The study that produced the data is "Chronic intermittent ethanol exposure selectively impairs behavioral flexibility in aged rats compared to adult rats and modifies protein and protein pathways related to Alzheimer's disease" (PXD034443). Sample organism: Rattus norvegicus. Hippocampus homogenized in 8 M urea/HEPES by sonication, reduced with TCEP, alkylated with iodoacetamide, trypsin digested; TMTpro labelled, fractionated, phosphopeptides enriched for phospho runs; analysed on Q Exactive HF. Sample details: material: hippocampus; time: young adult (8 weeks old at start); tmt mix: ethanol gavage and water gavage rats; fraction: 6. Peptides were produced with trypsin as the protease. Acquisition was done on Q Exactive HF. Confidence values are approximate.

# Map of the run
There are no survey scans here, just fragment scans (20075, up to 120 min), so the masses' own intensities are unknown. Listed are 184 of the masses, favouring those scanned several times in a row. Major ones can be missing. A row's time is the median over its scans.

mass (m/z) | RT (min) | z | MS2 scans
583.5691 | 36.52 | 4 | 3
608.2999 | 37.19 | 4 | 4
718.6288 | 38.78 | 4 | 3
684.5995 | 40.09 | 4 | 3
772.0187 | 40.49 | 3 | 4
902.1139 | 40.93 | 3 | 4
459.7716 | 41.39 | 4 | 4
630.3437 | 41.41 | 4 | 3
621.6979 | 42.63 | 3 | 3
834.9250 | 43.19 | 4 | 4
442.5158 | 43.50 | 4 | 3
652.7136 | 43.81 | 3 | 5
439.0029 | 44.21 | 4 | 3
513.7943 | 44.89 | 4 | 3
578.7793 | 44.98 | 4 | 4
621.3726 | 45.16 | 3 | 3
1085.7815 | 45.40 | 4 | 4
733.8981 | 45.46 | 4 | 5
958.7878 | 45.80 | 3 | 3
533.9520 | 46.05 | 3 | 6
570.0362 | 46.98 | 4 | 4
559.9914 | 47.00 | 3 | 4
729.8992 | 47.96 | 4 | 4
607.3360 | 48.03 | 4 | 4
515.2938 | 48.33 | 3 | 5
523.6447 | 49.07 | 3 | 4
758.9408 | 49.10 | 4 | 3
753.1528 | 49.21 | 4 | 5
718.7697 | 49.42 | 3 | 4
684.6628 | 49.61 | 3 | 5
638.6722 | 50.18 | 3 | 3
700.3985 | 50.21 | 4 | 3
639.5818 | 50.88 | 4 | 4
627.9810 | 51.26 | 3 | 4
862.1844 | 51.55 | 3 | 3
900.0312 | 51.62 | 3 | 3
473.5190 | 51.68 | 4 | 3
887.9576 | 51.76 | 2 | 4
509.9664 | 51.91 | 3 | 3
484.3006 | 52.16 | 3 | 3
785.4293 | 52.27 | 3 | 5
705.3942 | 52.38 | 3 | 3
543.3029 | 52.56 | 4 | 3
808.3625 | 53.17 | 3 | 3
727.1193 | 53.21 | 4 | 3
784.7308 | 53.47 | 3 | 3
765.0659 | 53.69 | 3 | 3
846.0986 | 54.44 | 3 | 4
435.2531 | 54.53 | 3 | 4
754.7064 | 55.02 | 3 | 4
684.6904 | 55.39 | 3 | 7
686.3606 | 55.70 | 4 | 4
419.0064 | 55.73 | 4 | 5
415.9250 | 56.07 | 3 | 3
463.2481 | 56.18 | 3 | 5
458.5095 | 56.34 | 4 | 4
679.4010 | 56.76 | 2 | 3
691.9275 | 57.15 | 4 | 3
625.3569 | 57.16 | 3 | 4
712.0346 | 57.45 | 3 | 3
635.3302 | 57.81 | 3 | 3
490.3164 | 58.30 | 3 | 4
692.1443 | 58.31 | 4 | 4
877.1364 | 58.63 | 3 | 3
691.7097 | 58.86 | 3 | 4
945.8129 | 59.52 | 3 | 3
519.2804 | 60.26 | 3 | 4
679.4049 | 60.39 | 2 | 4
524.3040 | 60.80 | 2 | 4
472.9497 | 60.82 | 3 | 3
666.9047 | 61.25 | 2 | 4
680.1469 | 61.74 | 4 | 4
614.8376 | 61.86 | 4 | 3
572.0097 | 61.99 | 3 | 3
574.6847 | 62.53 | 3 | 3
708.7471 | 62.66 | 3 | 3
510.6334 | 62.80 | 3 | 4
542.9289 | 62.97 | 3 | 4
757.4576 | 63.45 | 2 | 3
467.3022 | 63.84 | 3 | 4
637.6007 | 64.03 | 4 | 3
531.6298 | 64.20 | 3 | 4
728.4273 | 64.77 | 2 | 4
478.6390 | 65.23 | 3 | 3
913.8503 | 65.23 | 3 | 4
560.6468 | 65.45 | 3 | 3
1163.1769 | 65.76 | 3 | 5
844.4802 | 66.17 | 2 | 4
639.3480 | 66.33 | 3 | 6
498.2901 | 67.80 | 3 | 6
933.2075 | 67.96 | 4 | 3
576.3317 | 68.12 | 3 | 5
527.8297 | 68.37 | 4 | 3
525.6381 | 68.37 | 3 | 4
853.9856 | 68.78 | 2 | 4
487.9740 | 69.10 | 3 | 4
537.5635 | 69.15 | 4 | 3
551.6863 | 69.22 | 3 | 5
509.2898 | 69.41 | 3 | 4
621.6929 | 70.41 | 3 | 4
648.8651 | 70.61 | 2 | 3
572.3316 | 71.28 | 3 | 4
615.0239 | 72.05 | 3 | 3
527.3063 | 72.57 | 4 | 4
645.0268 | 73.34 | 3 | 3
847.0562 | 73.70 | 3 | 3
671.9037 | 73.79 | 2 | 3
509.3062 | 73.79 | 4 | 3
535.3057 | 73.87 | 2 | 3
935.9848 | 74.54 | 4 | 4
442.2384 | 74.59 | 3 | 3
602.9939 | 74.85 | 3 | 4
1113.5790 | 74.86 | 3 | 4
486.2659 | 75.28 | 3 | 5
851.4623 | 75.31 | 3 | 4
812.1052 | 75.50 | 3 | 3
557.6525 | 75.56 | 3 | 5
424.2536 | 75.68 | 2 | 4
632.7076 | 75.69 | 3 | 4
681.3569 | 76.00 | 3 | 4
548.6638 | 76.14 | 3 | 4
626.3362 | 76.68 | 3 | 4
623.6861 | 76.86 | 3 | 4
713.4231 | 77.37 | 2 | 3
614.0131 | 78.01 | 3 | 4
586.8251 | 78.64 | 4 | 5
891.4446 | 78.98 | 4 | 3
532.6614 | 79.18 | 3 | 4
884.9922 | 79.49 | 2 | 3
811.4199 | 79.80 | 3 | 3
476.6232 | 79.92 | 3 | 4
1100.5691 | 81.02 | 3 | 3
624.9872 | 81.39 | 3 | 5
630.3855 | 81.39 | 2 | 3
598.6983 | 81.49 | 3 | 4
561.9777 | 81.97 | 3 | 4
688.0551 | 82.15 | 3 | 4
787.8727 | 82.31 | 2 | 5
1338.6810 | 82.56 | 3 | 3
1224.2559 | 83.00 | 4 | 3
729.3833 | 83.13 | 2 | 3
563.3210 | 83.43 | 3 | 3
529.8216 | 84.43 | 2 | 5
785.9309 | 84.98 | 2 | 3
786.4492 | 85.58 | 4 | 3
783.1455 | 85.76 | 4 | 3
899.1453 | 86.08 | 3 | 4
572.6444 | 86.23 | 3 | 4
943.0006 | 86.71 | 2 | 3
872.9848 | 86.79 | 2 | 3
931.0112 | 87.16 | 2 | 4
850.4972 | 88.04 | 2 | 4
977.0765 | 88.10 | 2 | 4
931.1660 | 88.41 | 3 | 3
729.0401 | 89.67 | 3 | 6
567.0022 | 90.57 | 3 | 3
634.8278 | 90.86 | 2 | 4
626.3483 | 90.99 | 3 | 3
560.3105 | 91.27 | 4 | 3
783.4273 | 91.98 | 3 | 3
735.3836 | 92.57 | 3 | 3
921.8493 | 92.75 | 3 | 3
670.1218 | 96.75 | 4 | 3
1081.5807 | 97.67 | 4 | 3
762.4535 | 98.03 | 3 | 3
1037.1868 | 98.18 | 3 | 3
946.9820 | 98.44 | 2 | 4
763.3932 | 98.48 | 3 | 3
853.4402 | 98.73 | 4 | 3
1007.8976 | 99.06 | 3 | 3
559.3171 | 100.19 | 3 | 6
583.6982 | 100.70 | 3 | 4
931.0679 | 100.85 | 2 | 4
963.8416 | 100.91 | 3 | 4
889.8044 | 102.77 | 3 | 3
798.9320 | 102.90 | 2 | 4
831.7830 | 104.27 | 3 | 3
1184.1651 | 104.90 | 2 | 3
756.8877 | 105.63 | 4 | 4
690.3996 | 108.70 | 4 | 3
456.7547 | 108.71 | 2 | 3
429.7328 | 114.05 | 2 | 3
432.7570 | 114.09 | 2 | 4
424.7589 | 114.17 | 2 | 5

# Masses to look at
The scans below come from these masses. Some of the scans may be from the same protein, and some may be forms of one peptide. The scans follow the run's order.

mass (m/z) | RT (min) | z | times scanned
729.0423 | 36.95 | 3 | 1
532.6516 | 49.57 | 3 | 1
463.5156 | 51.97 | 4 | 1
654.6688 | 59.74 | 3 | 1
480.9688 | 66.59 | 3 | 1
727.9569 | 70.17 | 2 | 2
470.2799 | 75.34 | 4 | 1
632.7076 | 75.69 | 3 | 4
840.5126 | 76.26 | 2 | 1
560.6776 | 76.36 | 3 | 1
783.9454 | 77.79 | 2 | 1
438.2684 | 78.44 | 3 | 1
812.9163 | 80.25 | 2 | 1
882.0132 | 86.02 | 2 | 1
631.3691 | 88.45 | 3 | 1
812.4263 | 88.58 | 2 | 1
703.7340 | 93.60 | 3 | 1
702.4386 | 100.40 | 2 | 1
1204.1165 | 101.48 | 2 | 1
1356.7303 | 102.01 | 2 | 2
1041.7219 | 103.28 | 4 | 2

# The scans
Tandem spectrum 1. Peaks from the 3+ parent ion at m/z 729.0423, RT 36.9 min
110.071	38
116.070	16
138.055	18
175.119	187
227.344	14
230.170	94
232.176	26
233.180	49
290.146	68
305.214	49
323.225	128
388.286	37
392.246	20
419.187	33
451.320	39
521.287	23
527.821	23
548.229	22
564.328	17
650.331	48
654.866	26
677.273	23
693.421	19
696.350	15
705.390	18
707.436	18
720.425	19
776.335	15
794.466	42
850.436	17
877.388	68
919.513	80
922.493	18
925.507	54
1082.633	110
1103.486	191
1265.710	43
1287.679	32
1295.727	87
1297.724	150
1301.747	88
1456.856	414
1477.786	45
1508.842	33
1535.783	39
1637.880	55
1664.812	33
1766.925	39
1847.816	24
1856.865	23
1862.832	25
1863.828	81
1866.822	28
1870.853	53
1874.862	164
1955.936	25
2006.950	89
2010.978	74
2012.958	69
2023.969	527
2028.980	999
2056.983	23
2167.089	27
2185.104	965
Annotation: 175.12 -> y(1) +R; 290.15 -> y(2) +D; 419.19 -> y(3) +E; 548.23 -> y(4) +E; 677.27 -> y(5) +E; 776.34 -> y(6) +V; 877.39 -> y(7) +T; 1103.49 -> y(9) +PE; 1535.78 -> y(10) +K(tmtpro); 1664.81 -> y(11) +E; 392.25 -> b(1) +(tmtpro)-S; 521.29 -> b(2) +E; 650.33 -> b(3) +E; 1082.63 -> b(4) +K(tmtpro); 654.87 -> b(6)²⁺ +PE; 705.39 -> b(7)²⁺ +T; 1508.84 -> b(8) +V; 1637.88 -> b(9) +E; 1766.93 -> b(10) +E; 2010.98 -> b(12) +ED; 2185.10 -> p; 305.21 -> whole tag
Proposed peptide: (tmtpro)-SEEK(tmtpro)PETVEEEDR
P(correct): 0.99

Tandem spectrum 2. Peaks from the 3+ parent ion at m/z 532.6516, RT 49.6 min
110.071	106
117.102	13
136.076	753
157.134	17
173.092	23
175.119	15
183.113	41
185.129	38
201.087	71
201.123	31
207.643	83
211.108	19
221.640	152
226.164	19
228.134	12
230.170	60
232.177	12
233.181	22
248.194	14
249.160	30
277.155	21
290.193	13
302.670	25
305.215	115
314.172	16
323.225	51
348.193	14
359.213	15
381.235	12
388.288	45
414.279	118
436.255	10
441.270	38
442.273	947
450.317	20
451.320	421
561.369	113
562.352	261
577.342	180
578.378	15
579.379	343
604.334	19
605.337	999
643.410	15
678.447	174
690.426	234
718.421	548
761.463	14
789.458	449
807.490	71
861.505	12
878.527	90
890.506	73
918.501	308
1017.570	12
Annotation: 451.32 -> y(1) +K(tmtpro); 226.16 -> y(1)²⁺; 579.38 -> y(2) +Q; 290.19 -> y(2)²⁺; 678.45 -> y(3) +V; 807.49 -> y(4) +E; 878.53 -> y(5) +A; 442.27 -> b(1) +(tmtpro)-H; 221.64 -> b(1)²⁺; 605.34 -> b(2) +Y; 718.42 -> b(3) +L; 789.46 -> b(4) +A; 918.50 -> b(5) +E; 1017.57 -> b(6) +V; 561.37 -> y(2)-H2O; 562.35 -> y(2)-NH3; 861.51 -> y(5)-NH3; 414.28 -> a(1); 577.34 -> a(2); 690.43 -> a(3); 761.46 -> a(4); 890.51 -> a(5); 157.13 -> LA-CO internal; 173.09 -> AE-CO internal; 185.13 -> LA internal; 201.09 -> AE internal; 228.13 -> VQ internal; 249.16 -> YL-CO internal; 277.16 -> YL internal; 314.17 -> LAE internal; 348.19 -> YLA internal; 110.07 -> Imm-H; 136.08 -> Imm-Y; 305.22 -> whole tag
Proposed peptide: (tmtpro)-HYLAEVQK(tmtpro)
P(correct): 0.99

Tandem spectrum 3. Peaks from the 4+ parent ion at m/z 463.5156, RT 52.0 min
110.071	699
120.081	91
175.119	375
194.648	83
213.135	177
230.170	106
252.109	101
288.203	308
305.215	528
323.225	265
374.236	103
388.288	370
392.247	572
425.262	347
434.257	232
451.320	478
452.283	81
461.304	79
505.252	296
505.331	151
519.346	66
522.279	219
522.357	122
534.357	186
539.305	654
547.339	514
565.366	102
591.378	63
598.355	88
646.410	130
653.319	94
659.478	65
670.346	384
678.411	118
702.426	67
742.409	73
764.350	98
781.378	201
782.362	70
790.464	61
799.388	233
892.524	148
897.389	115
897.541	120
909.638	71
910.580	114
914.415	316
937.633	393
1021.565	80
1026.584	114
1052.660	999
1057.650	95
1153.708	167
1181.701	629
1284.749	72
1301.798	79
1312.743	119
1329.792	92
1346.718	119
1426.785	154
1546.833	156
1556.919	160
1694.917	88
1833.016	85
Annotation: 175.12 -> y(1) +R; 288.20 -> y(2) +L; 425.26 -> y(3) +H; 213.14 -> y(3)²⁺; 539.31 -> y(4) +N; 670.35 -> y(5) +M; 799.39 -> y(6) +E; 914.42 -> y(7) +D; 1346.72 -> y(8) +K(tmtpro); 392.25 -> b(1) +(tmtpro)-S; 505.33 -> b(2) +L; 937.63 -> b(3) +K(tmtpro); 1052.66 -> b(4) +D; 1181.70 -> b(5) +E; 1312.74 -> b(6) +M; 1426.79 -> b(7) +N; 522.28 -> y(4)-NH3; 653.32 -> y(5)-NH3; 781.38 -> y(6)-H2O; 782.36 -> y(6)-NH3; 897.39 -> y(7)-NH3; 909.64 -> a(3); 1153.71 -> a(5); 1284.75 -> a(6); 252.11 -> NH internal; 790.46 -> LK(tmtpro)DE internal; 110.07 -> Imm-H; 305.22 -> whole tag
Proposed peptide: (tmtpro)-SLK(tmtpro)DEMNHLR
P(correct): 0.99

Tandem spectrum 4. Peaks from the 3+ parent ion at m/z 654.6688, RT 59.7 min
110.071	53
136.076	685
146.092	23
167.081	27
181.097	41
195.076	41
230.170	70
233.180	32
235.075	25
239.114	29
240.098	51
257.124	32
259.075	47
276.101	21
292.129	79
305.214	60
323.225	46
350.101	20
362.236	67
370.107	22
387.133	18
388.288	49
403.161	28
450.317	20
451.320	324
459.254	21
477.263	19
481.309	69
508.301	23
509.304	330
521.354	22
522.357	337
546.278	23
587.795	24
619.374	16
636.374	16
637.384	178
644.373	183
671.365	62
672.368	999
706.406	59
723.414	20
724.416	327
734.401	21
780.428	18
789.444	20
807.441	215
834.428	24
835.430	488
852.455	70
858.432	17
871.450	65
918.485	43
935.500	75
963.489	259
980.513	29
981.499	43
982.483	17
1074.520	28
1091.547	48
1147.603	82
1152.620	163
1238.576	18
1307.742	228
Annotation: 451.32 -> y(1) +K(tmtpro); 522.36 -> y(2) +A; 637.38 -> y(3) +D; 724.42 -> y(4) +S; 871.45 -> y(5) +M(ox); 362.24 -> b(1) +(tmtpro)-G; 509.30 -> b(2) +F; 672.37 -> b(3) +Y; 835.43 -> b(4) +Y; 963.49 -> b(5) +Q; 1091.55 -> b(6) +Q; 1238.58 -> b(7) +M(ox); 619.37 -> y(3)-H2O; 706.41 -> y(4)-H2O; 981.50 -> y(6)-H2O; 982.48 -> y(6)-NH3; 1074.52 -> b(6)-NH3; 481.31 -> a(2); 644.37 -> a(3); 807.44 -> a(4); 935.50 -> a(5); 235.08 -> M(ox)S internal; 257.12 -> QQ internal; 276.10 -> QM(ox) internal; 292.13 -> YQ internal; 350.10 -> M(ox)SD internal; 136.08 -> Imm-Y; 305.21 -> whole tag
Proposed peptide: (tmtpro)-GFYYQQM(ox)SDAK(tmtpro)
P(correct): 0.99

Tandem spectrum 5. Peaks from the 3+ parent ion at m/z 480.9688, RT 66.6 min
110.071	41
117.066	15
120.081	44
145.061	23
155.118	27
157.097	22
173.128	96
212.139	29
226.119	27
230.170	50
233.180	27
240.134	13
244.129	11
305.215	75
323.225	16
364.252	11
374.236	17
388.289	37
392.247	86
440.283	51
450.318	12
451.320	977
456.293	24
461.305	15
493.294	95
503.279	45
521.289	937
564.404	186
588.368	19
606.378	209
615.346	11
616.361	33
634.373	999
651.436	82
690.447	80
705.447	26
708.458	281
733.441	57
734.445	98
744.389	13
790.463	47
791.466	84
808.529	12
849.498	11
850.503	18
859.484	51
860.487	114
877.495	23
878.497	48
Annotation: 451.32 -> y(1) +K(tmtpro); 564.40 -> y(2) +I; 651.44 -> y(3) +S; 708.46 -> y(4) +G; 392.25 -> b(1) +(tmtpro)-S; 521.29 -> b(2) +E; 634.37 -> b(3) +I; 733.44 -> b(4) +V; 790.46 -> b(5) +G; 877.50 -> b(6) +S; 690.45 -> y(4)-H2O; 503.28 -> b(2)-H2O; 616.36 -> b(3)-H2O; 859.48 -> b(6)-H2O; 364.25 -> a(1); 493.29 -> a(2); 606.38 -> a(3); 705.45 -> a(4); 849.50 -> a(6); 117.07 -> GS-CO internal; 145.06 -> GS internal; 157.10 -> VG internal; 226.12 -> VGS-H2O internal; 244.13 -> VGS internal; 305.22 -> whole tag
Proposed peptide: (tmtpro)-SEIVGSIK(tmtpro)
P(correct): 0.99

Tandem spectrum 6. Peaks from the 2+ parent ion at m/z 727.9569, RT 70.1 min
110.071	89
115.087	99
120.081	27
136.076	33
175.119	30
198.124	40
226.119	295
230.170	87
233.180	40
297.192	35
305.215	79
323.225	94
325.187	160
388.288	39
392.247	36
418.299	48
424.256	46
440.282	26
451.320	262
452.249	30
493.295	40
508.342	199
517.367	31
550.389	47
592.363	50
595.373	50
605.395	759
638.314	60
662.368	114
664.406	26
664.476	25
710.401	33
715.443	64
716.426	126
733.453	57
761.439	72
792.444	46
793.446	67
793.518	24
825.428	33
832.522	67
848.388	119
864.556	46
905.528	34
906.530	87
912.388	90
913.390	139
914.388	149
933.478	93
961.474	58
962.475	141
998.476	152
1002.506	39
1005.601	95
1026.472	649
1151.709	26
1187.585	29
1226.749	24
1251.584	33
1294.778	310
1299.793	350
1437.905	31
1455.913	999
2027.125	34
Annotation: 451.32 -> y(1) +K(tmtpro); 550.39 -> y(2) +V; 392.25 -> b(1) +(tmtpro)-S; 493.30 -> b(2) +T; 592.36 -> b(3) +V; 792.44 -> b(5) +AQ(deam); 905.53 -> b(6) +L; 305.22 -> whole tag
Proposed peptide: (tmtpro)-STVAQ(deam)LVK(tmtpro)
P(correct): 0.80

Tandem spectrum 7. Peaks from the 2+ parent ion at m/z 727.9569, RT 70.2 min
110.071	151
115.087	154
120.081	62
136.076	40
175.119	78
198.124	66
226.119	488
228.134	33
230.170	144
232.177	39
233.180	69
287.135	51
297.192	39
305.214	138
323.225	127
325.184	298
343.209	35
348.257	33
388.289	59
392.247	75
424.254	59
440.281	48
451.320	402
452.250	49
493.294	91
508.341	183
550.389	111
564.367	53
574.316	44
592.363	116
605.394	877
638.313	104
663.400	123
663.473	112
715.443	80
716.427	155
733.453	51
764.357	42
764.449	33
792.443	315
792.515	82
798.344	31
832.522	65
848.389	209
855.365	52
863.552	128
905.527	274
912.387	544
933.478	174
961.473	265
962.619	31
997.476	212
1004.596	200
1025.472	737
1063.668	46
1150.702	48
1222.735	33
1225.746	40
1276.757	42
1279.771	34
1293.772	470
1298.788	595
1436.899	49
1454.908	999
Annotation: 451.32 -> y(1) +K(tmtpro); 550.39 -> y(2) +V; 663.47 -> y(3) +L; 792.52 -> y(4) +Q(deam); 863.55 -> y(5) +A; 962.62 -> y(6) +V; 1063.67 -> y(7) +T; 392.25 -> b(1) +(tmtpro)-S; 493.29 -> b(2) +T; 592.36 -> b(3) +V; 663.40 -> b(4) +A; 792.44 -> b(5) +Q(deam); 905.53 -> b(6) +L; 1004.60 -> b(7) +V; 564.37 -> a(3); 764.45 -> a(5); 1454.91 -> p; 305.21 -> whole tag
Proposed peptide: (tmtpro)-STVAQ(deam)LVK(tmtpro)
P(correct): 0.99

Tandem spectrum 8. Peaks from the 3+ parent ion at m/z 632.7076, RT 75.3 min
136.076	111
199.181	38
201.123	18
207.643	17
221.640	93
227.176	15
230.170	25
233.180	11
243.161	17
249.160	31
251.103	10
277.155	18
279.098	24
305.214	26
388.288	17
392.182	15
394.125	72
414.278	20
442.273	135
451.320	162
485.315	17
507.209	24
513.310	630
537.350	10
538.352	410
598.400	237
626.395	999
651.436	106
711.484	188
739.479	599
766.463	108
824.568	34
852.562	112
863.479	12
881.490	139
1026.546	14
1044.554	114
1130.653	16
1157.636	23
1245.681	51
Annotation: 451.32 -> y(1) +K(tmtpro); 538.35 -> y(2) +S; 651.44 -> y(3) +L; 766.46 -> y(4) +D; 881.49 -> y(5) +D; 1044.55 -> y(6) +Y; 1157.64 -> y(7) +I; 442.27 -> b(1) +(tmtpro)-H; 221.64 -> b(1)²⁺; 513.31 -> b(2) +A; 626.40 -> b(3) +L; 739.48 -> b(4) +I; 852.56 -> b(5) +I; 1130.65 -> b(7) +YD; 1245.68 -> b(8) +D; 863.48 -> y(5)-H2O; 1026.55 -> y(6)-H2O; 414.28 -> a(1); 485.32 -> a(2); 598.40 -> a(3); 711.48 -> a(4); 824.57 -> a(5); 199.18 -> LI-CO internal; 201.12 -> LS internal; 227.18 -> LI internal; 249.16 -> IY-CO internal; 251.10 -> YD-CO internal; 277.16 -> IY internal; 279.10 -> YD internal; 392.18 -> IYD internal; 394.13 -> YDD internal; 507.21 -> IYDD internal; 136.08 -> Imm-Y; 305.21 -> whole tag
Proposed peptide: (tmtpro)-HALIIYDDLSK(tmtpro)
P(correct): 0.99

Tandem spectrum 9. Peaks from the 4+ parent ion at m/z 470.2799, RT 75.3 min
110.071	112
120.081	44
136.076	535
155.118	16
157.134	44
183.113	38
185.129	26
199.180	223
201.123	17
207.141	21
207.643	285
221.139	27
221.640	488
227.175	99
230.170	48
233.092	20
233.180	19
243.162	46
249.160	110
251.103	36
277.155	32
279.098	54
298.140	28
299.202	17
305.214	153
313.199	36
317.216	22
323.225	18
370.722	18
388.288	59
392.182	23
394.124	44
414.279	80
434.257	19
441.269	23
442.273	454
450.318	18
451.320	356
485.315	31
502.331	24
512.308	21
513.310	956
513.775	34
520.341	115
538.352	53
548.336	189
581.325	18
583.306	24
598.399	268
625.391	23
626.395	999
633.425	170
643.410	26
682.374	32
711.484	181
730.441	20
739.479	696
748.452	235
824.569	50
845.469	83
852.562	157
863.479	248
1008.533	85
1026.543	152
Against scan 8, this peptide measures about 18.01 Da lighter. Recurring here: that scan's b(1), b(1)²⁺, b(2), b(3), b(4), b(5) and y(1). Shifted by that mass: scan 8's y(2) to 520.34, y(3) to 633.43, y(4) to 748.45, y(5) to 863.48, y(6) to 1026.54.
Annotation: 451.32 -> y(1) +K(tmtpro); 520.34 -> y(2) +S(-h2o); 633.43 -> y(3) +L; 317.22 -> y(3)²⁺; 748.45 -> y(4) +D; 863.48 -> y(5) +D; 1026.54 -> y(6) +Y; 513.78 -> y(6)²⁺; 442.27 -> b(1) +(tmtpro)-H; 221.64 -> b(1)²⁺; 513.31 -> b(2) +A; 626.40 -> b(3) +L; 739.48 -> b(4) +I; 852.56 -> b(5) +I; 502.33 -> y(2)-H2O; 730.44 -> y(4)-H2O; 845.47 -> y(5)-H2O; 1008.53 -> y(6)-H2O; 414.28 -> a(1); 485.32 -> a(2); 598.40 -> a(3); 711.48 -> a(4); 824.57 -> a(5); 155.12 -> LS(-h2o)-CO internal; 157.13 -> AL-CO internal; 183.11 -> LS(-h2o) internal; 185.13 -> AL internal; 199.18 -> LI-CO internal; 227.18 -> LI internal; 249.16 -> IY-CO internal; 251.10 -> YD-CO internal; 277.16 -> IY internal; 279.10 -> YD internal; 298.14 -> DLS(-h2o) internal; 392.18 -> IYD internal; 394.12 -> YDD internal; 110.07 -> Imm-H; 136.08 -> Imm-Y; 305.21 -> whole tag
Proposed peptide: (tmtpro)-HALIIYDDLS(-h2o)K(tmtpro)
P(correct): 0.85

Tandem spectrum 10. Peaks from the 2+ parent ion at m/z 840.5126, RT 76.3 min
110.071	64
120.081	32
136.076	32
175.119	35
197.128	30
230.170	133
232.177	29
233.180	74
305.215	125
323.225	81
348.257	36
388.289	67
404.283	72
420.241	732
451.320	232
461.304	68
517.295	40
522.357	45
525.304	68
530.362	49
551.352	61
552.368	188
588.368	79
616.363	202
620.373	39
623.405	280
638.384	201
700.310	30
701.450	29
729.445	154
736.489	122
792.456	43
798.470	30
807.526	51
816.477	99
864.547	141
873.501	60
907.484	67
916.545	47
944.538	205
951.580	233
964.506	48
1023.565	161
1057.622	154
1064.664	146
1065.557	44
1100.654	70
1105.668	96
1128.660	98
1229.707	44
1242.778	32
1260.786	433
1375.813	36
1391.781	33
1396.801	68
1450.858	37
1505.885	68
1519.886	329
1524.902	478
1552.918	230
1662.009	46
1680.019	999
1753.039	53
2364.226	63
Annotation: 451.32 -> y(1) +K(tmtpro); 552.37 -> y(2) +T; 623.41 -> y(3) +A; 736.49 -> y(4) +I; 807.53 -> y(5) +A; 864.55 -> y(6) +G; 951.58 -> y(7) +S; 1064.66 -> y(8) +L; 1260.79 -> y(10) +PV; 420.24 -> b(1) +(tmtpro)-D; 517.30 -> b(2) +P; 616.36 -> b(3) +V; 729.45 -> b(4) +L; 816.48 -> b(5) +S; 873.50 -> b(6) +G; 944.54 -> b(7) +A; 1057.62 -> b(8) +I; 1128.66 -> b(9) +A; 1229.71 -> b(10) +T; 1242.78 -> y(10)-H2O; 798.47 -> b(5)-H2O; 588.37 -> a(3); 701.45 -> a(4); 916.55 -> a(7); 1680.02 -> p; 197.13 -> PV internal; 525.30 -> PVLSGA internal; 305.22 -> whole tag
Proposed peptide: (tmtpro)-DPVLSGAIATK(tmtpro)
P(correct): 0.99

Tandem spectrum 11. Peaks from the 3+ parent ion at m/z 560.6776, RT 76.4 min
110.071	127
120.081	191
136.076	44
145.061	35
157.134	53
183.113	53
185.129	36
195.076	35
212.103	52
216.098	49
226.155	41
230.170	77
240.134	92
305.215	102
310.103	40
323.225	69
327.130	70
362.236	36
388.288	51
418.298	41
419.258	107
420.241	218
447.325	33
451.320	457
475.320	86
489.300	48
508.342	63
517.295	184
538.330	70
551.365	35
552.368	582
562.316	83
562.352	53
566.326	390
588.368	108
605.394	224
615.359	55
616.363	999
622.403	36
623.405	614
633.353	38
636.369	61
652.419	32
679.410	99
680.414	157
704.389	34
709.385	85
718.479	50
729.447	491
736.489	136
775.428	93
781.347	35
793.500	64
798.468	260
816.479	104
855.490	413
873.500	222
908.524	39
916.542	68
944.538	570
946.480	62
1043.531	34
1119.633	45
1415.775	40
Same neutral mass as scan 10, in a different charge state and at about the same time. The peaks in common include that scan's b(4), b(5), b(6), b(7), y(1), y(2), y(3) and y(4).
Annotation: 451.32 -> y(1) +K(tmtpro); 552.37 -> y(2) +T; 623.41 -> y(3) +A; 736.49 -> y(4) +I; 420.24 -> b(1) +(tmtpro)-D; 517.30 -> b(2) +P; 616.36 -> b(3) +V; 729.45 -> b(4) +L; 816.48 -> b(5) +S; 873.50 -> b(6) +G; 944.54 -> b(7) +A; 605.39 -> y(3)-H2O; 718.48 -> y(4)-H2O; 798.47 -> b(5)-H2O; 855.49 -> b(6)-H2O; 489.30 -> a(2); 588.37 -> a(3); 916.54 -> a(7); 145.06 -> SG internal; 157.13 -> AI-CO internal; 185.13 -> AI internal; 216.10 -> SGA internal; 305.22 -> whole tag
Proposed peptide: (tmtpro)-DPVLSGAIATK(tmtpro)
P(correct): 0.99

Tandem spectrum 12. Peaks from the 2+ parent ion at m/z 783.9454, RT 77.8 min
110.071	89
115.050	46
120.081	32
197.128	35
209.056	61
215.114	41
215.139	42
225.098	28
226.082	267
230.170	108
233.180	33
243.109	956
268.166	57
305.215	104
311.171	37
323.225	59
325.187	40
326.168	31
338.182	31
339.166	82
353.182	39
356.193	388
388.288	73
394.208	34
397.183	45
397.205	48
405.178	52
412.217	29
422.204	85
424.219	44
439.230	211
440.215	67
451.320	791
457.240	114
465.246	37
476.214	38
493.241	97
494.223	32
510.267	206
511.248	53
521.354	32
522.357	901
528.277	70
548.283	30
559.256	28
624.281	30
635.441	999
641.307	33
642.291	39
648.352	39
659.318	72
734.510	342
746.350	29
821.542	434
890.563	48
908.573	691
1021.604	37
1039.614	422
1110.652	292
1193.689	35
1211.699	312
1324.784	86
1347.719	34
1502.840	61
Annotation: 451.32 -> y(1) +K(tmtpro); 522.36 -> y(2) +A; 635.44 -> y(3) +L; 734.51 -> y(4) +V; 821.54 -> y(5) +S; 908.57 -> y(6) +S; 1039.61 -> y(7) +M; 1110.65 -> y(8) +A; 1211.70 -> y(9) +T; 1324.78 -> y(10) +L; 243.11 -> b(2) +NQ; 356.19 -> b(3) +L; 457.24 -> b(4) +T; 528.28 -> b(5) +A; 659.32 -> b(6) +M; 746.35 -> b(7) +S; 890.56 -> y(6)-H2O; 1021.60 -> y(7)-H2O; 1193.69 -> y(9)-H2O; 225.10 -> b(2)-H2O; 226.08 -> b(2)-NH3; 338.18 -> b(3)-H2O; 339.17 -> b(3)-NH3; 439.23 -> b(4)-H2O; 440.22 -> b(4)-NH3; 510.27 -> b(5)-H2O; 511.25 -> b(5)-NH3; 641.31 -> b(6)-H2O; 642.29 -> b(6)-NH3; 215.11 -> a(2); 197.13 -> LT-H2O internal; 215.14 -> LT internal; 405.18 -> MSSV internal; 305.22 -> whole tag
Proposed peptide: NQLTAMSSVLAK(tmtpro)
P(correct): 0.99

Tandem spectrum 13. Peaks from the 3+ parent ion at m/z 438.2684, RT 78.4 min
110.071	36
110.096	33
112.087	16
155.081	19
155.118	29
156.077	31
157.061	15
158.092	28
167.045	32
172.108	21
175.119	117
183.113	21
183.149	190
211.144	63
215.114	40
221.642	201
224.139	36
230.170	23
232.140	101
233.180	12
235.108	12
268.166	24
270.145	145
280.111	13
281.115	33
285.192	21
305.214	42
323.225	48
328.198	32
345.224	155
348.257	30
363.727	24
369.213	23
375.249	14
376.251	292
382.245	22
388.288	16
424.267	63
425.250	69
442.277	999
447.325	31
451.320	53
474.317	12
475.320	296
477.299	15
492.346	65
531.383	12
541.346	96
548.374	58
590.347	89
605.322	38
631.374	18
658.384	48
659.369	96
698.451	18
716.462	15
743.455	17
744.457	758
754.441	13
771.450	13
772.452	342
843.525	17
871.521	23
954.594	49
Annotation: 175.12 -> y(1) +R; 232.14 -> y(2) +G; 345.22 -> y(3) +I; 442.28 -> y(4) +P; 221.64 -> y(4)²⁺; 541.35 -> y(5) +V; 376.25 -> b(1) +(tmtpro)-A; 475.32 -> b(2) +V; 590.35 -> b(3) +D; 659.37 -> b(4) +S(-h2o); 772.45 -> b(5) +L; 871.52 -> b(6) +V; 158.09 -> y(1)-NH3; 215.11 -> y(2)-NH3; 328.20 -> y(3)-NH3; 424.27 -> y(4)-H2O; 425.25 -> y(4)-NH3; 754.44 -> b(5)-H2O; 348.26 -> a(1); 447.33 -> a(2); 631.37 -> a(4); 744.46 -> a(5); 843.53 -> a(6); 155.12 -> S(-h2o)L-CO internal; 183.11 -> S(-h2o)L internal; 183.15 -> PI-CO internal; 211.14 -> PI internal; 268.17 -> PIG internal; 112.09 -> Imm-R-NH3; 305.21 -> whole tag
Proposed peptide: (tmtpro)-AVDS(-h2o)LVPIGR
P(correct): 0.85

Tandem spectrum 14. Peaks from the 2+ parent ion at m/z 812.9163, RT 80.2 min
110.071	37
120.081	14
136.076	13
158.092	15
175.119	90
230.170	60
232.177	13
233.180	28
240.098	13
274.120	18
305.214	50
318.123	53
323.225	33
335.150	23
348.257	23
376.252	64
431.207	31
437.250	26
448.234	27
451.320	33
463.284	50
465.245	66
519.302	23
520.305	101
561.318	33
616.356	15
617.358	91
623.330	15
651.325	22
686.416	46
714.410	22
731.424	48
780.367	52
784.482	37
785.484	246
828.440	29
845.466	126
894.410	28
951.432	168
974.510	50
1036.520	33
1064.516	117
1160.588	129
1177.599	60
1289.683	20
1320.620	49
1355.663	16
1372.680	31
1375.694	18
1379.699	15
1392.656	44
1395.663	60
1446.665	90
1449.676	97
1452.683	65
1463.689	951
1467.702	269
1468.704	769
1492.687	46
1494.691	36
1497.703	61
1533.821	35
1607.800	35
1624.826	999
Annotation: 175.12 -> y(1) +R; 335.15 -> y(2) +C(cam); 448.23 -> y(3) +L; 561.32 -> y(4) +I; 731.42 -> y(6) +GI; 845.47 -> y(7) +N; 974.51 -> y(8) +E; 1160.59 -> y(9) +W; 465.25 -> b(1) +(tmtpro)-C(cam); 651.33 -> b(2) +W; 780.37 -> b(3) +E; 894.41 -> b(4) +N; 951.43 -> b(5) +G; 1064.52 -> b(6) +I; 1177.60 -> b(7) +I; 158.09 -> y(1)-NH3; 318.12 -> y(2)-NH3; 431.21 -> y(3)-NH3; 828.44 -> y(7)-NH3; 437.25 -> a(1); 623.33 -> a(2); 1036.52 -> a(6); 1624.83 -> p; 305.21 -> whole tag
Proposed peptide: (tmtpro)-C(cam)WENGIILC(cam)R
P(correct): 0.99

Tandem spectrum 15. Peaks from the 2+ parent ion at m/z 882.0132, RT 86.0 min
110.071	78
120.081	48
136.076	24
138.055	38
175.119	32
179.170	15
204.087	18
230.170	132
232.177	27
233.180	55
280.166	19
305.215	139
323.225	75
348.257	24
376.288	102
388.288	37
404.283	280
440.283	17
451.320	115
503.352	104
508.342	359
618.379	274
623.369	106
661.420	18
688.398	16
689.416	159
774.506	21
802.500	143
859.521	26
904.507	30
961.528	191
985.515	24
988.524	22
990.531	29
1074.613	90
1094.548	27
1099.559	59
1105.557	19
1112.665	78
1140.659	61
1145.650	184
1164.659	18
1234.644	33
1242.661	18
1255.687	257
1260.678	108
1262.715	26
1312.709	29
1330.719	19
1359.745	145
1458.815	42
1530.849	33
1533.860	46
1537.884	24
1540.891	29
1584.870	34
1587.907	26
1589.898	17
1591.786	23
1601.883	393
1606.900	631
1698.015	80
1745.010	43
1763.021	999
Annotation: 451.32 -> y(1) +K(tmtpro); 508.34 -> y(2) +G; 623.37 -> y(3) +D; 904.51 -> y(6) +N(-nh3)AI; 961.53 -> y(7) +G; 1074.61 -> y(8) +L; 1145.65 -> y(9) +A; 1260.68 -> y(10) +D; 1359.75 -> y(11) +V; 404.28 -> b(1) +(tmtpro)-V; 503.35 -> b(2) +V; 618.38 -> b(3) +D; 689.42 -> b(4) +A; 802.50 -> b(5) +L; 859.52 -> b(6) +G; 1140.66 -> b(9) +N(-nh3)AI; 1255.69 -> b(10) +D; 1312.71 -> b(11) +G; 1242.66 -> y(10)-H2O; 376.29 -> a(1); 661.42 -> a(4); 774.51 -> a(5); 1112.67 -> a(9); 1763.02 -> p; 305.22 -> whole tag
Proposed peptide: (tmtpro)-VVDALGN(-nh3)AIDGK(tmtpro)
P(correct): 0.70

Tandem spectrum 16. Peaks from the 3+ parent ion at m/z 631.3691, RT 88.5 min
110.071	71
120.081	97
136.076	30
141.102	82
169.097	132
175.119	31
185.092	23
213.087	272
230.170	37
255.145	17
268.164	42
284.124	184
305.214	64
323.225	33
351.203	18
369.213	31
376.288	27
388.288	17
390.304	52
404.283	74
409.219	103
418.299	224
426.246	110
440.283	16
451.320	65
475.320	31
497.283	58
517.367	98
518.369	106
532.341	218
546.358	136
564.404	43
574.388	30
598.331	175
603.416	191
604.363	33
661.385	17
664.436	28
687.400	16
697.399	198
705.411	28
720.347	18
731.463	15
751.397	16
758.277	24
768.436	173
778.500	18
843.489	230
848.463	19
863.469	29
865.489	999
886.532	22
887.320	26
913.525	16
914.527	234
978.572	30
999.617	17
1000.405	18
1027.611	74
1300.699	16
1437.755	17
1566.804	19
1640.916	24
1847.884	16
Annotation: 175.12 -> y(1) +R; 426.25 -> y(4) +PGP; 497.28 -> y(5) +A; 598.33 -> y(6) +T; 697.40 -> y(7) +V; 768.44 -> y(8) +A; 865.49 -> y(9) +P; 978.57 -> y(10) +L; 418.30 -> b(1) +(tmtpro)-I; 475.32 -> b(2) +G; 532.34 -> b(3) +G; 843.49 -> b(6) +VPD; 914.53 -> b(7) +A; 1027.61 -> b(8) +L; 255.15 -> y(2)-NH3; 409.22 -> y(4)-NH3; 848.46 -> y(9)-NH3; 390.30 -> a(1); 886.53 -> a(7); 999.62 -> a(8); 141.10 -> PA-CO internal; 169.10 -> PA internal; 185.09 -> PD-CO internal; 213.09 -> PD internal; 268.16 -> PAV internal; 284.12 -> PDA internal; 369.21 -> PAVT internal; 305.21 -> whole tag
Proposed peptide: (tmtpro)-IGGVPDALPAVTAPGPR
P(correct): 0.99

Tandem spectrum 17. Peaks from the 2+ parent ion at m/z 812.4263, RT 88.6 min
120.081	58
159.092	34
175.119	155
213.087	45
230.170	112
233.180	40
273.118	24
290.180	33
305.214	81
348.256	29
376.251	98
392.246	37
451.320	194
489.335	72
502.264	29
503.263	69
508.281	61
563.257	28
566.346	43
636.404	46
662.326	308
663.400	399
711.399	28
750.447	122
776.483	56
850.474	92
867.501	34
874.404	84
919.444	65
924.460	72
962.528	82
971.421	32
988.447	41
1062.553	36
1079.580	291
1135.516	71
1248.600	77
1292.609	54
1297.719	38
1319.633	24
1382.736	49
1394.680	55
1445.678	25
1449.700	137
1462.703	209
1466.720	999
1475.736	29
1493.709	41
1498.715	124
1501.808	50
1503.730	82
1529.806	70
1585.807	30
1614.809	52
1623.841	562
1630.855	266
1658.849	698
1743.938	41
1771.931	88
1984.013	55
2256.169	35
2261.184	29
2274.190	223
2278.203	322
Annotation: 175.12 -> y(1) +R; 563.26 -> y(4) +SWD; 662.33 -> y(5) +V; 874.40 -> y(7) +PD; 988.45 -> y(8) +N; 1135.52 -> y(9) +F; 1248.60 -> y(10) +L; 376.25 -> b(1) +(tmtpro)-A; 489.34 -> b(2) +L; 636.40 -> b(3) +F; 750.45 -> b(4) +N; 962.53 -> b(6) +PD; 273.12 -> y(2)-NH3; 971.42 -> y(8)-NH3; 348.26 -> a(1); 1623.84 -> p; 120.08 -> Imm-F; 159.09 -> Imm-W; 305.21 -> whole tag
Proposed peptide: (tmtpro)-ALFNPDVSWDR
P(correct): 0.99

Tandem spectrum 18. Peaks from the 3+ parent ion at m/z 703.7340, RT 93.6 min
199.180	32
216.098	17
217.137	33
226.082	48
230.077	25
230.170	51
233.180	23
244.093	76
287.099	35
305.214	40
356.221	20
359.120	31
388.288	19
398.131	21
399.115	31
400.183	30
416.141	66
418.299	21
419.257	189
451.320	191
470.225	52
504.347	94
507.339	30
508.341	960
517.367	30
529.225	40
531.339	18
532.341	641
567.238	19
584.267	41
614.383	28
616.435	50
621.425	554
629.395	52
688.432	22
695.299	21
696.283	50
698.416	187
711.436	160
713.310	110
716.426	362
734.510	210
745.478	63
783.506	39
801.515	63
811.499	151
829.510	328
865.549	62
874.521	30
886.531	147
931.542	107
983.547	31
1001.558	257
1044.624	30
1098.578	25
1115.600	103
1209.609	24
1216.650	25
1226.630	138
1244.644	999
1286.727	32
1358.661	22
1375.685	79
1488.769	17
Annotation: 451.32 -> y(1) +K(tmtpro); 508.34 -> y(2) +G; 621.43 -> y(3) +I; 734.51 -> y(4) +L; 865.55 -> y(5) +M; 419.26 -> b(1) +(tmtpro)-N; 532.34 -> b(2) +L; 629.40 -> b(3) +P; 716.43 -> b(4) +S; 829.51 -> b(5) +L; 886.53 -> b(6) +G; 1001.56 -> b(7) +D; 1115.60 -> b(8) +N; 1244.64 -> b(9) +E; 1375.69 -> b(10) +M; 1488.77 -> b(11) +L; 698.42 -> b(4)-H2O; 811.50 -> b(5)-H2O; 983.55 -> b(7)-H2O; 1098.58 -> b(8)-NH3; 1226.63 -> b(9)-H2O; 1358.66 -> b(10)-NH3; 504.35 -> a(2); 688.43 -> a(4); 801.52 -> a(5); 1216.65 -> a(9); 216.10 -> NE-CO internal; 226.08 -> NE-H2O internal; 230.08 -> DN internal; 244.09 -> NE internal; 287.10 -> GDN internal; 359.12 -> DNE internal; 400.18 -> LGDN internal; 416.14 -> GDNE internal; 470.23 -> PSLGD internal; 584.27 -> PSLGDN internal; 305.21 -> whole tag
Proposed peptide: (tmtpro)-NLPSLGDNEMLIGK(tmtpro)
P(correct): 0.99

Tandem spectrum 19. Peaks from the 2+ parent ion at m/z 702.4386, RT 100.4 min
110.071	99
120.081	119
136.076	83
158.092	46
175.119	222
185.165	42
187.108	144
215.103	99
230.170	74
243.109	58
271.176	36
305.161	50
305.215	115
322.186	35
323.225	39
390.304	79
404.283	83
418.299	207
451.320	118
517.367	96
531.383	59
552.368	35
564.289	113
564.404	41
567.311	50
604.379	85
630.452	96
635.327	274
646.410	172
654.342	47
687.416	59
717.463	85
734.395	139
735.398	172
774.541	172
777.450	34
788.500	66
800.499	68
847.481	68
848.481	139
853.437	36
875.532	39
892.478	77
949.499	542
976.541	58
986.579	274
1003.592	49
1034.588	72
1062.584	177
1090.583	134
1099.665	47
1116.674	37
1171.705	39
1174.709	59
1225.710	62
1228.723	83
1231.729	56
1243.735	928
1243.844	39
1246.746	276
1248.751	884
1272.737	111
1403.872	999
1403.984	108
Annotation: 175.12 -> y(1) +R; 687.42 -> y(6); 800.50 -> y(7) +I; 986.58 -> y(8) +W; 418.30 -> b(1) +(tmtpro)-I; 604.38 -> b(2) +W; 717.46 -> b(3) +I; 788.50 -> b(4) +A; 875.53 -> b(5) +S; 1003.59 -> b(6) +Q; 1116.67 -> b(7) +L; 158.09 -> y(1)-NH3; 271.18 -> y(2)-NH3; 390.30 -> a(1); 1403.87 -> p; 305.22 -> whole tag
Proposed peptide: (tmtpro)-IWIASQLLR
P(correct): 0.99

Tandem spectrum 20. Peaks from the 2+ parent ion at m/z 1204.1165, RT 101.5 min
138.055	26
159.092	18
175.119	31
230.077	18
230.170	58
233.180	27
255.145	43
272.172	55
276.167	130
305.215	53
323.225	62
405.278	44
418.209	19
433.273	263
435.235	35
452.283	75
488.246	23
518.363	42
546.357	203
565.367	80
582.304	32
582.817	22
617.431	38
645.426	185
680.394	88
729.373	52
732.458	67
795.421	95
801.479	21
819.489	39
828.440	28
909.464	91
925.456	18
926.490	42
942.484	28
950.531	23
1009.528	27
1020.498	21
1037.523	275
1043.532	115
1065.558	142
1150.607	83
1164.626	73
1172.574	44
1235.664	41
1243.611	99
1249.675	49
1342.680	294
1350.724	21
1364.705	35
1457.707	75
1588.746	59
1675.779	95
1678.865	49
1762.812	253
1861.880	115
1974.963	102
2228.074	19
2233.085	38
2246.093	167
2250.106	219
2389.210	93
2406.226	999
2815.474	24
Annotation: 175.12 -> y(1) +R; 272.17 -> y(2) +P; 435.24 -> y(3) +Y; 582.30 -> y(4) +F; 729.37 -> y(5) +F; 828.44 -> y(6) +V; 942.48 -> y(7) +N; 1043.53 -> y(8) +T; 1172.57 -> y(9) +E; 1243.61 -> y(10) +A; 1342.68 -> y(11) +V; 1457.71 -> y(12) +D; 1588.75 -> y(13) +M; 1675.78 -> y(14) +S; 1762.81 -> y(15) +S; 1861.88 -> y(16) +V; 1974.96 -> y(17) +L; 433.27 -> b(1) +(tmtpro)-Q; 546.36 -> b(2) +L; 645.43 -> b(3) +V; 732.46 -> b(4) +S; 819.49 -> b(5) +S; 950.53 -> b(6) +M; 1065.56 -> b(7) +D; 1164.63 -> b(8) +V; 1235.66 -> b(9) +A; 1364.71 -> b(10) +E; 1678.87 -> b(13) +TNV; 255.15 -> y(2)-NH3; 418.21 -> y(3)-NH3; 925.46 -> y(7)-NH3; 801.48 -> b(5)-H2O; 405.28 -> a(1); 518.36 -> a(2); 617.43 -> a(3); 305.22 -> whole tag
Proposed peptide: (tmtpro)-QLVSSMDVAETNVFFYPR
P(correct): 0.99

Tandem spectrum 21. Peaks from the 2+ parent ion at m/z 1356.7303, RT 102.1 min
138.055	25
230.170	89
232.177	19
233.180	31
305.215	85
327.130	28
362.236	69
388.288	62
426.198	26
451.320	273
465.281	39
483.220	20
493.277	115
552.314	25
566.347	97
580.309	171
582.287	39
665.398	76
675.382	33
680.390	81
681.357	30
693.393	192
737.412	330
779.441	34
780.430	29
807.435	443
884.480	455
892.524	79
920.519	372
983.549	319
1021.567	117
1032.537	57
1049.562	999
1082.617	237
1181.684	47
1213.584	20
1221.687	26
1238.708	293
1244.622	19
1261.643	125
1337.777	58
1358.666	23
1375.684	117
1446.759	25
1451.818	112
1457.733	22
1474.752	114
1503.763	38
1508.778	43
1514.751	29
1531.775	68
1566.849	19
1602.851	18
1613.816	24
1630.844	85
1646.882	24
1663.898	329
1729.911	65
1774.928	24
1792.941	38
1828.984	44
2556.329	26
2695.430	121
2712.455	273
Annotation: 451.32 -> y(1) +K(tmtpro); 566.35 -> y(2) +D; 680.39 -> y(3) +N; 737.41 -> y(4) +G; 884.48 -> y(5) +F; 983.55 -> y(6) +V; 1082.62 -> y(7) +V; 1181.68 -> y(8) +V; 1238.71 -> y(9) +G; 1337.78 -> y(10) +V; 1451.82 -> y(11) +N; 1566.85 -> y(12) +D; 1663.90 -> y(13) +P; 1792.94 -> y(14) +E; 362.24 -> b(1) +(tmtpro)-G; 493.28 -> b(2) +M; 580.31 -> b(3) +S; 693.39 -> b(4) +L; 807.44 -> b(5) +N; 920.52 -> b(6) +L; 1049.56 -> b(7) +E; 1261.64 -> b(9) +PD; 1375.68 -> b(10) +N; 1474.75 -> b(11) +V; 1531.78 -> b(12) +G; 1630.84 -> b(13) +V; 1729.91 -> b(14) +V; 1828.98 -> b(15) +V; 1221.69 -> y(9)-NH3; 1646.88 -> y(13)-NH3; 1774.93 -> y(14)-H2O; 675.38 -> b(4)-H2O; 1032.54 -> b(7)-NH3; 1244.62 -> b(9)-NH3; 1358.67 -> b(10)-NH3; 1457.73 -> b(11)-NH3; 1514.75 -> b(12)-NH3; 1613.82 -> b(13)-NH3; 465.28 -> a(2); 552.31 -> a(3); 665.40 -> a(4); 779.44 -> a(5); 892.52 -> a(6); 1021.57 -> a(7); 1446.76 -> a(11); 1602.85 -> a(13); 2712.46 -> p; 327.13 -> PDN internal; 426.20 -> PDNV internal; 483.22 -> PDNVG internal; 582.29 -> PDNVGV internal; 305.22 -> whole tag
Proposed peptide: (tmtpro)-GMSLNLEPDNVGVVVFGNDK(tmtpro)
P(correct): 0.99

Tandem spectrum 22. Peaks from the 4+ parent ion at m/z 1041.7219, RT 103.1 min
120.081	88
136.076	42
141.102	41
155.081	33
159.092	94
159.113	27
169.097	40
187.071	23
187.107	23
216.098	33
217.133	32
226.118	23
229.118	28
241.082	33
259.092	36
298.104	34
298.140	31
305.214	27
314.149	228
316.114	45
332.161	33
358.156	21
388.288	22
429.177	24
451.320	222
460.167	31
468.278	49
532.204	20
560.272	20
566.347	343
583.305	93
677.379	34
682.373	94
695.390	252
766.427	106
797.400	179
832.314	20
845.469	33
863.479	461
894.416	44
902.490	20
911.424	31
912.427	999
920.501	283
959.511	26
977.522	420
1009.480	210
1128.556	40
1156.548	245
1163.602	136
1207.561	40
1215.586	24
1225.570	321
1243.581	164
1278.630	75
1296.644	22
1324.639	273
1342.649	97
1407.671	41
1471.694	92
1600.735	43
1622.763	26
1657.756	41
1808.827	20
Annotation: 451.32 -> y(1) +K(tmtpro); 566.35 -> y(2) +D; 695.39 -> y(3) +E; 766.43 -> y(4) +A; 863.48 -> y(5) +P; 920.50 -> y(6) +G; 977.52 -> y(7) +G; 1163.60 -> y(8) +W; 1278.63 -> y(9) +D; 1407.67 -> y(10) +E; 1622.76 -> y(12) +SQ; 1808.83 -> y(14) +GE; 468.28 -> b(1) +(tmtpro)-Y; 583.31 -> b(2) +D; 682.37 -> b(3) +V; 797.40 -> b(4) +D; 912.43 -> b(5) +D; 1009.48 -> b(6) +P; 1156.55 -> b(7) +F; 1243.58 -> b(8) +S; 1342.65 -> b(9) +V; 1471.69 -> b(10) +E; 1600.74 -> b(11) +E; 1657.76 -> b(12) +G; 677.38 -> y(3)-H2O; 845.47 -> y(5)-H2O; 902.49 -> y(6)-H2O; 959.51 -> y(7)-H2O; 894.42 -> b(5)-H2O; 1225.57 -> b(8)-H2O; 1324.64 -> b(9)-H2O; 1128.56 -> a(7); 1215.59 -> a(8); 141.10 -> PA-CO internal; 155.08 -> GP internal; 159.11 -> SV-CO internal; 169.10 -> PA internal; 187.07 -> EG internal; 187.11 -> SV internal; 216.10 -> SQ internal; 226.12 -> GPA internal; 229.12 -> VE internal; 241.08 -> EE-H2O internal; 259.09 -> EE internal; 298.10 -> EEG-H2O internal; 298.14 -> PAE internal; 314.15 -> PFS-H2O internal; 316.11 -> EEG internal; 332.16 -> PFS internal; 460.17 -> SQED internal; 560.27 -> PFSVE internal; 120.08 -> Imm-F; 136.08 -> Imm-Y; 159.09 -> Imm-W; 305.21 -> whole tag
Proposed peptide: (tmtpro)-YDVDDPFSVEEGFSYATEGESQEDWGGPAEDK(tmtpro)
P(correct): 0.99

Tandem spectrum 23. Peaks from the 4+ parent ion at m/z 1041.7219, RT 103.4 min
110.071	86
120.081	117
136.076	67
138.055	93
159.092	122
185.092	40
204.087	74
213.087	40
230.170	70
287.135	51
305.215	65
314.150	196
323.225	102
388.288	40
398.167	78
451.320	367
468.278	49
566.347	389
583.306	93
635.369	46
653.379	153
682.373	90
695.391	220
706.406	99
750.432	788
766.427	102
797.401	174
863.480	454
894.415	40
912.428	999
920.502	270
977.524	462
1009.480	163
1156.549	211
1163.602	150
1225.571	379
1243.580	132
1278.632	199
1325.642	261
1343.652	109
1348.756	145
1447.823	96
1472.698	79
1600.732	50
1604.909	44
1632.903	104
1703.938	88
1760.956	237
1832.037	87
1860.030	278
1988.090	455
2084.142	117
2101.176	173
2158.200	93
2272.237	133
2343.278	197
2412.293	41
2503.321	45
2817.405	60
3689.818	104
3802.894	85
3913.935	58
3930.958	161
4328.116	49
The same precursor as scan 22 and at about the same time. Shared peaks include that scan's y(2), y(3), y(4), y(5), y(6), y(7), y(8) and y(9).
Annotation: 451.32 -> y(1) +K(tmtpro); 566.35 -> y(2) +D; 695.39 -> y(3) +E; 766.43 -> y(4) +A; 863.48 -> y(5) +P; 920.50 -> y(6) +G; 977.52 -> y(7) +G; 1163.60 -> y(8) +W; 1278.63 -> y(9) +D; 468.28 -> b(1) +(tmtpro)-Y; 583.31 -> b(2) +D; 682.37 -> b(3) +V; 797.40 -> b(4) +D; 912.43 -> b(5) +D; 1009.48 -> b(6) +P; 1156.55 -> b(7) +F; 1243.58 -> b(8) +S; 1600.73 -> b(11) +VEE; 894.42 -> b(5)-H2O; 1225.57 -> b(8)-H2O; 185.09 -> DP-CO internal; 213.09 -> DP internal; 120.08 -> Imm-F; 136.08 -> Imm-Y; 159.09 -> Imm-W; 305.22 -> whole tag
Proposed peptide: (tmtpro)-YDVDDPFSVEEGFSYATEGESQEDWGGPAEDK(tmtpro)
P(correct): 0.99

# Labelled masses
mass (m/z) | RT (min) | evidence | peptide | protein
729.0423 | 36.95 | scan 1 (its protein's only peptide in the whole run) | (tmtpro)-SEEK(tmtpro)PETVEEEDR | Atcay (rests on one peptide)
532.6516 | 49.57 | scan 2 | (tmtpro)-HYLAEVQK(tmtpro) | Chkb
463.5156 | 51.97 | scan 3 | (tmtpro)-SLK(tmtpro)DEMNHLR | Chkb
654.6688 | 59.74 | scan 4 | (tmtpro)-GFYYQQM(ox)SDAK(tmtpro) | Slc7a14
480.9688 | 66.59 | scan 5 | (tmtpro)-SEIVGSIK(tmtpro) | Ap1m1
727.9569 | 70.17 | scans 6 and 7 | (tmtpro)-STVAQ(deam)LVK(tmtpro) | Atp5f1a
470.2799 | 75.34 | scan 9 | (tmtpro)-HALIIYDDLS(-h2o)K(tmtpro) | Atp5f1a
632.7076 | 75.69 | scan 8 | (tmtpro)-HALIIYDDLSK(tmtpro) | Atp5f1a
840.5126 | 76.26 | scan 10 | (tmtpro)-DPVLSGAIATK(tmtpro) | Chkb
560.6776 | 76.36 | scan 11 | (tmtpro)-DPVLSGAIATK(tmtpro) | Chkb
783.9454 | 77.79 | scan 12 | NQLTAMSSVLAK(tmtpro) | Eif3a
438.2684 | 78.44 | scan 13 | (tmtpro)-AVDS(-h2o)LVPIGR | Atp5f1a
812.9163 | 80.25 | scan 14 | (tmtpro)-C(cam)WENGIILC(cam)R | Dock4
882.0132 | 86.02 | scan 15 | (tmtpro)-VVDALGN(-nh3)AIDGK(tmtpro) (uncertain) | Atp5f1a, if the peptide is right
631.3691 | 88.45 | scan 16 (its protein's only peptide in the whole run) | (tmtpro)-IGGVPDALPAVTAPGPR | Pdcd2l (rests on one peptide)
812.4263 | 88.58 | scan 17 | (tmtpro)-ALFNPDVSWDR | Ndufa4
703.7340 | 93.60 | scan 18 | (tmtpro)-NLPSLGDNEMLIGK(tmtpro) | Slc7a14
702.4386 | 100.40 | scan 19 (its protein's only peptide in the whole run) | (tmtpro)-IWIASQLLR | Trafd1 (rests on one peptide)
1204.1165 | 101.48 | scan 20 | (tmtpro)-QLVSSMDVAETNVFFYPR | Sec24c
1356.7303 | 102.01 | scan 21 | (tmtpro)-GMSLNLEPDNVGVVVFGNDK(tmtpro) | Atp5f1a
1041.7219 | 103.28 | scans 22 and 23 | (tmtpro)-YDVDDPFSVEEGFSYATEGESQEDWGGPAEDK(tmtpro) | Slc7a14

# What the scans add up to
- Scans 2, 3, 10 and 11: 3 peptides of Choline/ethanolamine kinase (Chkb, O54783). These scans cover residues 160-170, 217-226 and 315-322 of its 394 residues.
- Scans 4, 18, 22 and 23: 3 peptides of Solute carrier family 7, member 14 (Slc7a14, D3ZSU3). These scans cover residues 485-498 and 696-738 of its 771 residues.
- Scans 7, 8, 9, 13 and 21: 4 peptides of ATP synthase F(1) complex subunit alpha, mitochondrial (Atp5f1a, P15999). These scans cover residues 104-123, 195-204, 254-261 and 306-316 of its 553 residues. Scans 6 and 15 may belong here too.